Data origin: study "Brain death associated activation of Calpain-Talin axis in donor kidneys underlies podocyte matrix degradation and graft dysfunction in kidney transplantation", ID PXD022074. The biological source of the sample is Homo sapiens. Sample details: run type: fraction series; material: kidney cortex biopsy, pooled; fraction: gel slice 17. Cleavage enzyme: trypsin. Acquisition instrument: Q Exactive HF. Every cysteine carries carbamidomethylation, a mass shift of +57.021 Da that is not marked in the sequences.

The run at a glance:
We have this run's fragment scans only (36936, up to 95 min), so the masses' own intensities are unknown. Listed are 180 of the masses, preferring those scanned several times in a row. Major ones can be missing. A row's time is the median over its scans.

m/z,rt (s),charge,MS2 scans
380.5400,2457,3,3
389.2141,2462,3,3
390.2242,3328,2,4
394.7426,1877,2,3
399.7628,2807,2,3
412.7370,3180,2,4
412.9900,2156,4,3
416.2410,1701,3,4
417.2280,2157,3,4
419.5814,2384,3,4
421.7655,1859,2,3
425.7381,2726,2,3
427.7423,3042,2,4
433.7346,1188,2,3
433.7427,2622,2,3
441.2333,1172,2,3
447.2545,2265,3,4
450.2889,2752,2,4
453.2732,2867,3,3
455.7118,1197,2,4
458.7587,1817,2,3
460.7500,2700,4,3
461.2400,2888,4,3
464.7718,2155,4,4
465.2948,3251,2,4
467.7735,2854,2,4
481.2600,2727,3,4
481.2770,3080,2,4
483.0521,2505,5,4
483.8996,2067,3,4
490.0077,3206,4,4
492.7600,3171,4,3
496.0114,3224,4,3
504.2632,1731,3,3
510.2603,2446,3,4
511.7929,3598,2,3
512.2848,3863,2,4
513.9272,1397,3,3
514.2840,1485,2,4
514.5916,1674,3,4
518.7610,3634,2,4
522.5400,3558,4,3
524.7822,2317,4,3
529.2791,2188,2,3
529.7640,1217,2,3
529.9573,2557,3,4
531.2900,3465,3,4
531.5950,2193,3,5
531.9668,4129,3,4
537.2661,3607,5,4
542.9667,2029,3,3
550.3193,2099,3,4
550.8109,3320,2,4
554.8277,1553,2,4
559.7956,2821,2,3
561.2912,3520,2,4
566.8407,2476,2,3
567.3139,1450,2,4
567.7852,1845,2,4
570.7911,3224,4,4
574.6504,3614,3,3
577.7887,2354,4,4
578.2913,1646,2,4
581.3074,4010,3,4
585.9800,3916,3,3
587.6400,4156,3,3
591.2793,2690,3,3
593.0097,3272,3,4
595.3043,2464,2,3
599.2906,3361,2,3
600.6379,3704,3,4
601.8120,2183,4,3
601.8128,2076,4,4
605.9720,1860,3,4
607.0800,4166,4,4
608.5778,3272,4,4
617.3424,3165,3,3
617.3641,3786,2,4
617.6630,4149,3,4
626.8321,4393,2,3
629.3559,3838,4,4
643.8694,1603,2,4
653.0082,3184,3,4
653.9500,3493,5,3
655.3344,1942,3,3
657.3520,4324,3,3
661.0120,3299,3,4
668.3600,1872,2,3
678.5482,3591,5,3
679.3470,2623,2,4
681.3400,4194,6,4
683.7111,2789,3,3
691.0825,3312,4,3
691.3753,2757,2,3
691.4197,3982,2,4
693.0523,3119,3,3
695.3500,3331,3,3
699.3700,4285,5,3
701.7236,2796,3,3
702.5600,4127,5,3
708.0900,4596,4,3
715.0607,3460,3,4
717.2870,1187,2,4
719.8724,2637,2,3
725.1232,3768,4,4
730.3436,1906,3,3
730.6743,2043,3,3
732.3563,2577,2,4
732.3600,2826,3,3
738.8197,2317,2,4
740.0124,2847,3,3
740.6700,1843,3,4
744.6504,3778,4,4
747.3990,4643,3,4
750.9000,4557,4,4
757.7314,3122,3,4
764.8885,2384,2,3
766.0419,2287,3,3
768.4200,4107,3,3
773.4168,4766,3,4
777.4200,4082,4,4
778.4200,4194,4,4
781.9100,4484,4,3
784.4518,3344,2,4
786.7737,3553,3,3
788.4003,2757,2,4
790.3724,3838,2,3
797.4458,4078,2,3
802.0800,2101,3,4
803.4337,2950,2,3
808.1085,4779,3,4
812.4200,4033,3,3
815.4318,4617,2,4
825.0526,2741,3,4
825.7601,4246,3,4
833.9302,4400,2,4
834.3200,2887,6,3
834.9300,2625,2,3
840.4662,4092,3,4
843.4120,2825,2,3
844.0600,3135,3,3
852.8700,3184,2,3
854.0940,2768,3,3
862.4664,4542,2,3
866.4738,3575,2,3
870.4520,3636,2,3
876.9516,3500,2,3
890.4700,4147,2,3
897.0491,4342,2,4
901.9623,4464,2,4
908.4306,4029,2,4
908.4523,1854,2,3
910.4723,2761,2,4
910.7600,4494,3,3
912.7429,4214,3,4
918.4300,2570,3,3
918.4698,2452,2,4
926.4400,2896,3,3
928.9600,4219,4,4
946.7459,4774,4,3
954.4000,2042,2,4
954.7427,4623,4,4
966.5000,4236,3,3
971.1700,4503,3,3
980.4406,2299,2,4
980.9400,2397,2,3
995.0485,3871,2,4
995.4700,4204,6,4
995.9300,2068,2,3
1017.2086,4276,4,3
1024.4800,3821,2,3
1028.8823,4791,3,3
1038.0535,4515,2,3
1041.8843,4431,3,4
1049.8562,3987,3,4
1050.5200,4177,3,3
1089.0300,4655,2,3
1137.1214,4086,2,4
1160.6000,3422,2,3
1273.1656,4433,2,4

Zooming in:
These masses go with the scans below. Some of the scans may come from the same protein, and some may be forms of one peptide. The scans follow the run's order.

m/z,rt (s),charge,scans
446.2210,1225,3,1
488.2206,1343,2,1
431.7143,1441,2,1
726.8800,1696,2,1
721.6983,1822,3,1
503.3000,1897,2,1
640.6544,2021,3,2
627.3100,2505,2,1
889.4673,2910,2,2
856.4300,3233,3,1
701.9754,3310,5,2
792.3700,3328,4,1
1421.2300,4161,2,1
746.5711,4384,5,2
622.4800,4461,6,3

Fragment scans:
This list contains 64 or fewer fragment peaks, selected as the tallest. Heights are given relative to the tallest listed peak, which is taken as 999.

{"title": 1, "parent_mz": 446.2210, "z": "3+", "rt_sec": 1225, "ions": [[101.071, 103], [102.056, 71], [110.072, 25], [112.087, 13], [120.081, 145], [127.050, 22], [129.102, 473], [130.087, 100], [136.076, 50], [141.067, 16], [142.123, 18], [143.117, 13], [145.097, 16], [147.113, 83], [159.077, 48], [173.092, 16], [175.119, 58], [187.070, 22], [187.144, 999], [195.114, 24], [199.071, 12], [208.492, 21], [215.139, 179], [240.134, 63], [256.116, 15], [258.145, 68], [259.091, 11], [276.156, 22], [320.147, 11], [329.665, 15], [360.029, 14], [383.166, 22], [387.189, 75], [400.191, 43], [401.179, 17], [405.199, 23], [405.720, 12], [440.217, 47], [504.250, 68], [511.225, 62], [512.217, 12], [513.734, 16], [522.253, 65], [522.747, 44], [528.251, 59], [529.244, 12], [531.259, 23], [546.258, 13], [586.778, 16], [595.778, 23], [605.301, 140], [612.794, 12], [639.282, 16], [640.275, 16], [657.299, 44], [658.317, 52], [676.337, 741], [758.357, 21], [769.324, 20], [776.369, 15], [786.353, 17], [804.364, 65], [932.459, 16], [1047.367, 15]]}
Peak annotations: 147.11 y1 +K, 276.16 y2 +E, 405.20 y3 +E, 401.18 b3 +EDR, 529.24 b4 +Q, 657.30 b5 +Q, 804.36 b6 +F, 932.46 b7 +K, 531.26 b8++ +E, 595.78 b9++ +E, 129.10 y1-H2O, 130.09 y1-NH3, 258.15 y2-H2O, 387.19 y3-H2O, 383.17 b3-H2O, 511.23 b4-H2O, 512.22 b4-NH3, 256.12 b4-H2O++, 639.28 b5-H2O, 640.28 b5-NH3, 320.15 b5-H2O++, 786.35 b6-H2O, 522.25 b8-H2O++, 522.75 b8-NH3++, 586.78 b9-H2O++, 102.06 a1, 776.37 a6, 440.22 precursor-H2O+++, 528.25 internal-DRQQ, 101.07 immonium Q, 112.09 immonium R-NH3, 120.08 immonium F
First choice: EDRQQFKEEK (99%)

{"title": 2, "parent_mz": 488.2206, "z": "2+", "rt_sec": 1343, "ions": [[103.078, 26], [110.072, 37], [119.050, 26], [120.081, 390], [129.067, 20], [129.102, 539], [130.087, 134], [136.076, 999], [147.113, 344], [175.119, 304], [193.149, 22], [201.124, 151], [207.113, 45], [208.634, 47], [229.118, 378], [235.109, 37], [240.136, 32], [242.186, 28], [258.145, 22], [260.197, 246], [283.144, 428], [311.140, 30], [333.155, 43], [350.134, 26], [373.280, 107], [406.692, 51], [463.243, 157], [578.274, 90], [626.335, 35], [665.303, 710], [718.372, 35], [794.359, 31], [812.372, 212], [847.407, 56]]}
Peak annotations: 175.12 y1 +R, 463.24 y3 +CK, 578.27 y4 +D, 665.30 y5 +S, 333.16 y5++, 812.37 y6 +F, 406.69 y6++, 311.14 b2 +YF, 794.36 y6-H2O, 283.14 a2, 207.11 internal-FS-CO, 235.11 internal-FS, 350.13 internal-FSD, 120.08 immonium F, 136.08 immonium Y
First choice: YFSDCKR (99%)

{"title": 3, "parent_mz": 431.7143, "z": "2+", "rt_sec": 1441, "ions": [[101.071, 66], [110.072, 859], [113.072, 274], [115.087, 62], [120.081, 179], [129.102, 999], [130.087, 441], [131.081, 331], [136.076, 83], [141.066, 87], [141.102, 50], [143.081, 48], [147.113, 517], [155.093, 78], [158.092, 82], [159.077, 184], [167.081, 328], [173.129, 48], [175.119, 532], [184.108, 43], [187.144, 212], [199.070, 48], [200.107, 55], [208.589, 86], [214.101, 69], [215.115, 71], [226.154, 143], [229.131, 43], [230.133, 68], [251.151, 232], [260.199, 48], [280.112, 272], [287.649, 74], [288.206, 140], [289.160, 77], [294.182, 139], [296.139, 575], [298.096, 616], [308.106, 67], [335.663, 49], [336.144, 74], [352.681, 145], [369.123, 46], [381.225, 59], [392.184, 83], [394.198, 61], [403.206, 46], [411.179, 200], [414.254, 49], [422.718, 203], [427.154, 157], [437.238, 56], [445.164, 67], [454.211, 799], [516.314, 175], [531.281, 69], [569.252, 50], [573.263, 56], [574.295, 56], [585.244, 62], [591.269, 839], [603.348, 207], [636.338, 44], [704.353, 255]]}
Peak annotations: 147.11 y1 +K, 294.18 y2 +F, 454.21 y3 +C, 591.27 y4 +H, 296.14 y4++, 704.35 y5 +L, 352.68 y5++, 403.21 y6++ +T, 159.08 b2 +GT, 569.25 b5 +LHC, 129.10 y1-H2O, 130.09 y1-NH3, 573.26 y4-H2O, 394.20 y6-H2O++, 141.07 b2-H2O, 131.08 a2, 251.15 internal-LH, 280.11 internal-CF-CO, 298.10 internal-HC, 308.11 internal-CF, 411.18 internal-LHC, 445.16 internal-HCF, 110.07 immonium H, 120.08 immonium F
First choice: GTLHCFK (99%)

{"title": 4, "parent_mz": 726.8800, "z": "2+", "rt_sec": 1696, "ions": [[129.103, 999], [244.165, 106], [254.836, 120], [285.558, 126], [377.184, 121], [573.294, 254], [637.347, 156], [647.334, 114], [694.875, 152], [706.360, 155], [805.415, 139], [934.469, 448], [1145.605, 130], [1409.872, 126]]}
Peak annotations: 244.17 y2 +KP, 706.36 b6, 805.42 b7 +V, 934.47 b8 +E
First choice: RSDLYAVEM[+15.9949]KKP (90%)

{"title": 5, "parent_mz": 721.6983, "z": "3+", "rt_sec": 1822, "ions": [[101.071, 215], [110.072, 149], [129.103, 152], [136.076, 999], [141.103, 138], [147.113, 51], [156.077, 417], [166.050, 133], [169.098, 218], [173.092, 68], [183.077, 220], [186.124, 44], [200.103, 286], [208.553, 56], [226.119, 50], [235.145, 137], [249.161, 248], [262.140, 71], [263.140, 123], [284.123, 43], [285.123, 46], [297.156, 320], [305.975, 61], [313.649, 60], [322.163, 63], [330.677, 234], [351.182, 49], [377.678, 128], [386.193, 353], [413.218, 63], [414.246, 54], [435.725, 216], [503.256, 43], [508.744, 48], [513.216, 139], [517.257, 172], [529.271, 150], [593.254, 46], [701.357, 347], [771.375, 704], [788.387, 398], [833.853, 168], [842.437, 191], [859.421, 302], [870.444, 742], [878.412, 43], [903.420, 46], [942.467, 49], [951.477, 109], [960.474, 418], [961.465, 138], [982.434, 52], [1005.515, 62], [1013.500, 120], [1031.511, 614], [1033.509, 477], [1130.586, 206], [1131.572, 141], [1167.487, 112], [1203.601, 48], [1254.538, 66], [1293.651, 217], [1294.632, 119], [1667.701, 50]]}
Peak annotations: 147.11 y1 +K, 262.14 y2 +D, 701.36 y6, 351.18 y6++, 788.39 y7 +S, 859.42 y8 +A, 960.47 y9 +T, 1031.51 y10 +A, 1130.59 y11 +V, 1293.65 y12 +Y, 414.25 b4, 529.27 b5 +D, 322.16 b6++ +N, 771.38 b7 +Q, 386.19 b7++, 870.44 b8 +V, 435.73 b8++, 1033.51 b9 +Y, 517.26 b9++, 1203.60 b11 +VA, 951.48 b18++, 129.10 y1-H2O, 942.47 y9-H2O, 1013.50 y10-H2O, 313.65 b6-NH3++, 377.68 b7-NH3++, 508.74 b9-NH3++, 1005.52 a9, 141.10 internal-PA-CO, 169.10 internal-PA, 173.09 internal-AT, 235.15 internal-VY-CO, 263.14 internal-VY, 101.07 immonium Q, 136.08 immonium Y
First choice: SRAVDNQVYVATASPARDDK (99%)

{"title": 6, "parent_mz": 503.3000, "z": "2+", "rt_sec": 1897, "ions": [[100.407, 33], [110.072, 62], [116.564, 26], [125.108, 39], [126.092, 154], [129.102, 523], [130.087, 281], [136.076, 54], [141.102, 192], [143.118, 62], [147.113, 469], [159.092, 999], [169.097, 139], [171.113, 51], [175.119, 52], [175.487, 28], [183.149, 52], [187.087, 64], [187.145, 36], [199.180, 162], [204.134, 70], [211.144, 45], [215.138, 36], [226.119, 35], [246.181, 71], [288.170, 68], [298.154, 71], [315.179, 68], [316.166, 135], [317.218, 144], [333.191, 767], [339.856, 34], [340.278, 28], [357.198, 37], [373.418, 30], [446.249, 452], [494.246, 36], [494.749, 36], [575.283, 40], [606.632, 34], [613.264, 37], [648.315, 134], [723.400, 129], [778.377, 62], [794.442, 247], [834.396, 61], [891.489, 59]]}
Peak annotations: no assignments
First choice: not identified

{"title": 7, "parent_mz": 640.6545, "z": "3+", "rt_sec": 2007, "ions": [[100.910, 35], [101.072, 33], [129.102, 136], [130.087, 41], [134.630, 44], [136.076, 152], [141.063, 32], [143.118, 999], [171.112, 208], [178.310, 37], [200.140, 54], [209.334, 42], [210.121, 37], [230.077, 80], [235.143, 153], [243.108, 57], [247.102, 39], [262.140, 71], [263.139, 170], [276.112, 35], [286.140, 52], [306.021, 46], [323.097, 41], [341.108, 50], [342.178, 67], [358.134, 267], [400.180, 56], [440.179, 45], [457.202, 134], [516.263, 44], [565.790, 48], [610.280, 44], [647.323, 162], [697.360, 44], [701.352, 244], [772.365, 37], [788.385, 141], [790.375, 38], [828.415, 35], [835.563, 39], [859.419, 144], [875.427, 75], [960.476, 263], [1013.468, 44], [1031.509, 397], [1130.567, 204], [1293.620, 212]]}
Relative to scan 5, this peptide measures about 243.13 Da lighter. Recurring here: that scan's y2, y6, y7, y8, y10 and y11. Shifted by that mass: scan 5's b4 to 171.11 (b2 here), b5 to 286.14 (b3 here), b9 to 790.38 (b7 here), b11 to 960.48 (b9 here).
Peak annotations: 262.14 y2 +DK, 701.35 y6, 788.39 y7 +S, 859.42 y8 +A, 1031.51 y10 +AT, 516.26 y10++, 1130.57 y11 +V, 565.79 y11++, 1293.62 y12 +Y, 647.32 y12++, 875.43 y16++, 171.11 b2 +AV, 286.14 b3 +D, 400.18 b4 +N, 790.38 b7 +QVY, 960.48 b9 +VA, 129.10 y1-H2O, 130.09 y1-NH3, 342.18 y6-H2O++, 610.28 b6-NH3, 772.37 b7-H2O, 143.12 a2, 230.08 internal-DN, 235.14 internal-VY-CO, 243.11 internal-NQ, 263.14 internal-VY, 358.13 internal-DNQ, 457.20 internal-VDNQ, 101.07 immonium Q, 136.08 immonium Y
First choice: AVDNQVYVATASPARDDK (99%)

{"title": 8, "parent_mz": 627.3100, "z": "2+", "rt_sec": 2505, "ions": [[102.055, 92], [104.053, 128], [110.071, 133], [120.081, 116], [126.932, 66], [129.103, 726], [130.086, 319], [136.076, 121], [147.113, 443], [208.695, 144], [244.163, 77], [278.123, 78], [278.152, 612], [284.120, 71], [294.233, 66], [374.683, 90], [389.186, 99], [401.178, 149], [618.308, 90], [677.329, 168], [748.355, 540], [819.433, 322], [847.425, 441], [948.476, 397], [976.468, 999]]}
Peak annotations: 147.11 y1 +K, 278.15 y2 +M, 401.18 b3 +[+42.0106]-RSD, 677.33 b5 +LY, 748.36 b6 +A, 374.68 b6++, 847.43 b7 +V, 976.47 b8 +E, 129.10 y1-H2O, 130.09 y1-NH3, 389.19 y3-H2O, 819.43 a7, 948.48 a8, 618.31 precursor-H2O++, 102.06 immonium E, 104.05 immonium M, 136.08 immonium Y
First choice: [+42.0106]-RSDLYAVEMK (70%); or something else (30%)

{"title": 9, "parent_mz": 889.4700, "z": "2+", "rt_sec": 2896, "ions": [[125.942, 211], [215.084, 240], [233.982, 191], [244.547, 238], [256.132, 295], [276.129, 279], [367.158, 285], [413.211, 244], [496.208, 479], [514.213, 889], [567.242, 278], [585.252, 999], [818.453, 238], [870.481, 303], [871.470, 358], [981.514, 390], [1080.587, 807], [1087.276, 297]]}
Peak annotations: 818.45 y7, 981.51 y8 +Y, 1080.59 y9 +V, 256.13 b3 +[+26.0157]-AGT, 514.21 b5 +EE, 585.25 b6 +A, 367.16 b4-H2O, 496.21 b5-H2O, 567.24 b6-H2O
First choice: [+26.0157]-AGTEEAIVYSDIDLKK (40%); or something else (60%)

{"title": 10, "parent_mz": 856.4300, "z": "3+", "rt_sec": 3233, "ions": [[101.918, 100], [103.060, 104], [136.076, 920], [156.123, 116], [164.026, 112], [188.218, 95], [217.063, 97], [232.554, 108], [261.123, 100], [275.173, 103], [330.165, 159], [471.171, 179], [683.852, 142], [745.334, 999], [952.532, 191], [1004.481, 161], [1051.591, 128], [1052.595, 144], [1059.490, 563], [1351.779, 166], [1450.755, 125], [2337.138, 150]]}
Peak annotations: 275.17 y3 +AGK, 745.33 y7, 1059.49 y11, 330.17 b3 +LSE, 471.17 internal-PEED, 136.08 immonium Y
First choice: LSEVAKECSIYLIGGSIPEEDAGK via the M+2 peak (60%); or something else (40%)

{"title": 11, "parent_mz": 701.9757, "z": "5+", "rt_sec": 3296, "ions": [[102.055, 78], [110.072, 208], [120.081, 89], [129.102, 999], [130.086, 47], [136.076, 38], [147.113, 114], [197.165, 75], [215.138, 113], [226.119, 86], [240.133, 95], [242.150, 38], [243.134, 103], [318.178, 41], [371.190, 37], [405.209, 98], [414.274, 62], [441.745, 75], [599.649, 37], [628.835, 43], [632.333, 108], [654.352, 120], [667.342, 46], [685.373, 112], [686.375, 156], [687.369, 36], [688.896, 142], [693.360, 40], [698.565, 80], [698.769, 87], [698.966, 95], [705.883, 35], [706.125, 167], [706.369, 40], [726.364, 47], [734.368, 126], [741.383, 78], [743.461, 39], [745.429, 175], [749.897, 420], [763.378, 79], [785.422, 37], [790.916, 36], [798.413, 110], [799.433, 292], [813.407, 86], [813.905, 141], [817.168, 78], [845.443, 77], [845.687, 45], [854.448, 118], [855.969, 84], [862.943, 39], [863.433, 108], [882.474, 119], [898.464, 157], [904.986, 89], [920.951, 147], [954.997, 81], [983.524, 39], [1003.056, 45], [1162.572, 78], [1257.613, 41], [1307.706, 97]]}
Peak annotations: 147.11 y1 +K, 318.18 y3 +GN, 405.21 y4 +S, 632.33 y6 +NL, 745.43 y7 +L, 686.38 b6, 785.42 b15++, 129.10 y1-H2O, 130.09 y1-NH3, 102.06 immonium E, 136.08 immonium Y
First choice: KLELSDN[+0.9840]IISGGLEVLAEKCPNLTYLNLSGNK via the M+2 peak (35%); or KLELSDNIISGGLEVLAEKCPNLTYLNLSGNK via the M+3 peak (20%); or KLELSDNIISGGLEVLAEKCPN[+0.9840]LTYLNLSGNK via the M+2 peak (5%); or something else (40%)
The 1 Da shift has two readings: isotope or deamidation.

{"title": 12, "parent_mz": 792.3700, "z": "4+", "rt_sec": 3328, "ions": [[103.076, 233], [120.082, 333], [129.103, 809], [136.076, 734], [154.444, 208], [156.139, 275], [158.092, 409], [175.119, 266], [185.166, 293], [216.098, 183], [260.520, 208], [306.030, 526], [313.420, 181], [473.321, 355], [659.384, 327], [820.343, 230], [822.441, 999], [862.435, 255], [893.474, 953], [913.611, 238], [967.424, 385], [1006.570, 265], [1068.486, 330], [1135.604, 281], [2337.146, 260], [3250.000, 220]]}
Peak annotations: 175.12 y1 +R, 473.32 y4 +VAK, 659.38 y6 +AD, 822.44 y7 +Y, 893.47 y8 +A, 1006.57 y9 +L, 1135.60 y10 +E, 820.34 b7, 967.42 b8 +F, 1068.49 b9 +T, 158.09 a2, 216.10 internal-TN, 120.08 immonium F, 136.08 immonium Y
First choice: NAYARDEFTNTCAADSEIELAYADVAKR via the M+2 peak (75%); or NAYARDEFTN[+0.9840]TCAADSEIELAYADVAKR via the M+1 peak (15%)
The 1 Da shift has two readings: isotope or deamidation.

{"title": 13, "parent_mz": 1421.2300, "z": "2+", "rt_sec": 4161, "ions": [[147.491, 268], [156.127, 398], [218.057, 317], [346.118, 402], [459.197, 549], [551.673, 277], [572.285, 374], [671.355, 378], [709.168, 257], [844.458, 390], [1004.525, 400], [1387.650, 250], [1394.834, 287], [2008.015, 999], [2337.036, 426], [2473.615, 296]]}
Peak annotations: 844.46 y6, 2008.02 y18, 1004.53 y18++, 218.06 b2 +GC, 346.12 b3 +Q, 459.20 b4 +L, 572.29 b5 +L, 671.36 b6 +V
First choice: GCQLLVYPGAFNLTTGPAHWELLQR (90%)

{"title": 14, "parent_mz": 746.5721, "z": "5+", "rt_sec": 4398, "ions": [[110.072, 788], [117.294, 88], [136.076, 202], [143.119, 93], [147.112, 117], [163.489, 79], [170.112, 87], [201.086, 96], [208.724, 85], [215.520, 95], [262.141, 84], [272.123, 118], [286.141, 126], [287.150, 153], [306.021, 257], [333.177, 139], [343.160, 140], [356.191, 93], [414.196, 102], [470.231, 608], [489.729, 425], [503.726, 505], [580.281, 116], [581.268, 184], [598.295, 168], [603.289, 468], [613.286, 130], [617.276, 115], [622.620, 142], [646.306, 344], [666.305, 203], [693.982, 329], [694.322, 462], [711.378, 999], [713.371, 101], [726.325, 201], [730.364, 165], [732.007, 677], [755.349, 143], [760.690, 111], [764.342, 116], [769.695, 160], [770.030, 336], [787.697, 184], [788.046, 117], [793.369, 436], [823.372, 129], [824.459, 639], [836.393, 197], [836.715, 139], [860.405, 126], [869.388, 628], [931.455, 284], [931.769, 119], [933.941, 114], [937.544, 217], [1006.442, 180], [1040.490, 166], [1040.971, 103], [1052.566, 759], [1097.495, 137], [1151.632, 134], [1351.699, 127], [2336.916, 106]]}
Peak annotations: 147.11 y1 +K, 262.14 y2 +D, 333.18 y3 +A, 470.23 y4 +H, 598.30 y5 +Q, 711.38 y6 +L, 356.19 y6++, 824.46 y7 +L, 937.54 y8 +L, 1052.57 y9 +D, 1151.63 y10 +V, 1351.70 y12 +EA, 603.29 b5, 869.39 b7 +EH, 1006.44 b8 +H, 503.73 b8++, 666.31 b11++ +PEV, 730.36 b12++ +K, 622.62 b16+++, 1040.49 b18++ +VD, 693.98 b18+++, 1097.50 b19++ +N, 732.01 b19+++, 769.70 b20+++ +L, 793.37 b21+++ +A, 836.39 b22+++ +E, 580.28 y5-H2O, 581.27 y5-NH3, 287.15 b2-NH3, 201.09 internal-AE, 272.12 internal-AEA, 286.14 internal-AVD, 343.16 internal-DNL, 414.20 internal-DNLA, 110.07 immonium H, 136.08 immonium Y, 694.32 b18+++ isotope, 770.03 b20+++ isotope
First choice: FRPSDEHHPEVKADGYVDNLAEAVDLLLQHADK (99%)

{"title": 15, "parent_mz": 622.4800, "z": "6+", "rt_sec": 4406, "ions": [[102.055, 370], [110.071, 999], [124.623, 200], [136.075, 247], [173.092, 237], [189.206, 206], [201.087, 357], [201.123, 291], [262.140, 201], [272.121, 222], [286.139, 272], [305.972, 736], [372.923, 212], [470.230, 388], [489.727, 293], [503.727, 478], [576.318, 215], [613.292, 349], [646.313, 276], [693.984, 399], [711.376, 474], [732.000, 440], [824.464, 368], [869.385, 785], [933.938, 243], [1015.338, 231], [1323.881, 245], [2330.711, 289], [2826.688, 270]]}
Peak annotations: 262.14 y2 +DK, 470.23 y4 +HA, 711.38 y6 +LQ, 824.46 y7 +L, 576.32 y10++ +VDL, 869.39 b7, 503.73 b8++ +H, 693.98 b18+++, 732.00 b19+++ +N, 173.09 internal-AE-CO, 201.09 internal-AE, 272.12 internal-AEA, 286.14 internal-AVD, 102.06 immonium E, 110.07 immonium H, 136.08 immonium Y
First choice: FRPSDEHHPEVKADGYVDNLAEAVDLLLQHADK via the M+1 peak (80%); or FRPSDEHHPEVKADGYVDN[+0.9840]LAEAVDLLLQHADK (10%)
The 1 Da shift has two readings: isotope or deamidation.

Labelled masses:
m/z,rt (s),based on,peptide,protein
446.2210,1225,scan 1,EDRQQFKEEK,ITGA7
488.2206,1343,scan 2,YFSDCKR,RDH12
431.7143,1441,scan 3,GTLHCFK,SLC25A29
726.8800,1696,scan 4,RSDLYAVEM[+15.9949]KKP,NIT2
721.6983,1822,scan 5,SRAVDNQVYVATASPARDDK,NIT2
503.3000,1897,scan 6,unassigned,-
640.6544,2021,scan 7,AVDNQVYVATASPARDDK,NIT2
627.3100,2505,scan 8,[+42.0106]-RSDLYAVEMK (uncertain),"NIT2, if the peptide is right"
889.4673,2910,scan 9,[+26.0157]-AGTEEAIVYSDIDLKK (only a guess),"NIT2, if the peptide is right"
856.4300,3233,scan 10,LSEVAKECSIYLIGGSIPEEDAGK via the M+2 peak (uncertain),"NIT2, if the peptide is right"
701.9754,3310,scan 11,KLELSDN[+0.9840]IISGGLEVLAEKCPNLTYLNLSGNK via the M+2 peak (only a guess),"ANP32E, if the peptide is right"
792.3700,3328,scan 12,NAYARDEFTNTCAADSEIELAYADVAKR via the M+2 peak (uncertain),CLIC5
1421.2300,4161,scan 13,GCQLLVYPGAFNLTTGPAHWELLQR,NIT2
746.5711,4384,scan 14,FRPSDEHHPEVKADGYVDNLAEAVDLLLQHADK,LHPP
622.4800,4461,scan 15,FRPSDEHHPEVKADGYVDNLAEAVDLLLQHADK via the M+1 peak (uncertain),LHPP

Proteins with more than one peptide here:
- Scans 4, 5, 7 and 13: 4 peptides of Omega-amidase NIT2 (NIT2, Q9NQR4). These scans cover residues 169-213 and 265-276 of its 276 residues. Scans 8, 9 and 10 may belong here too.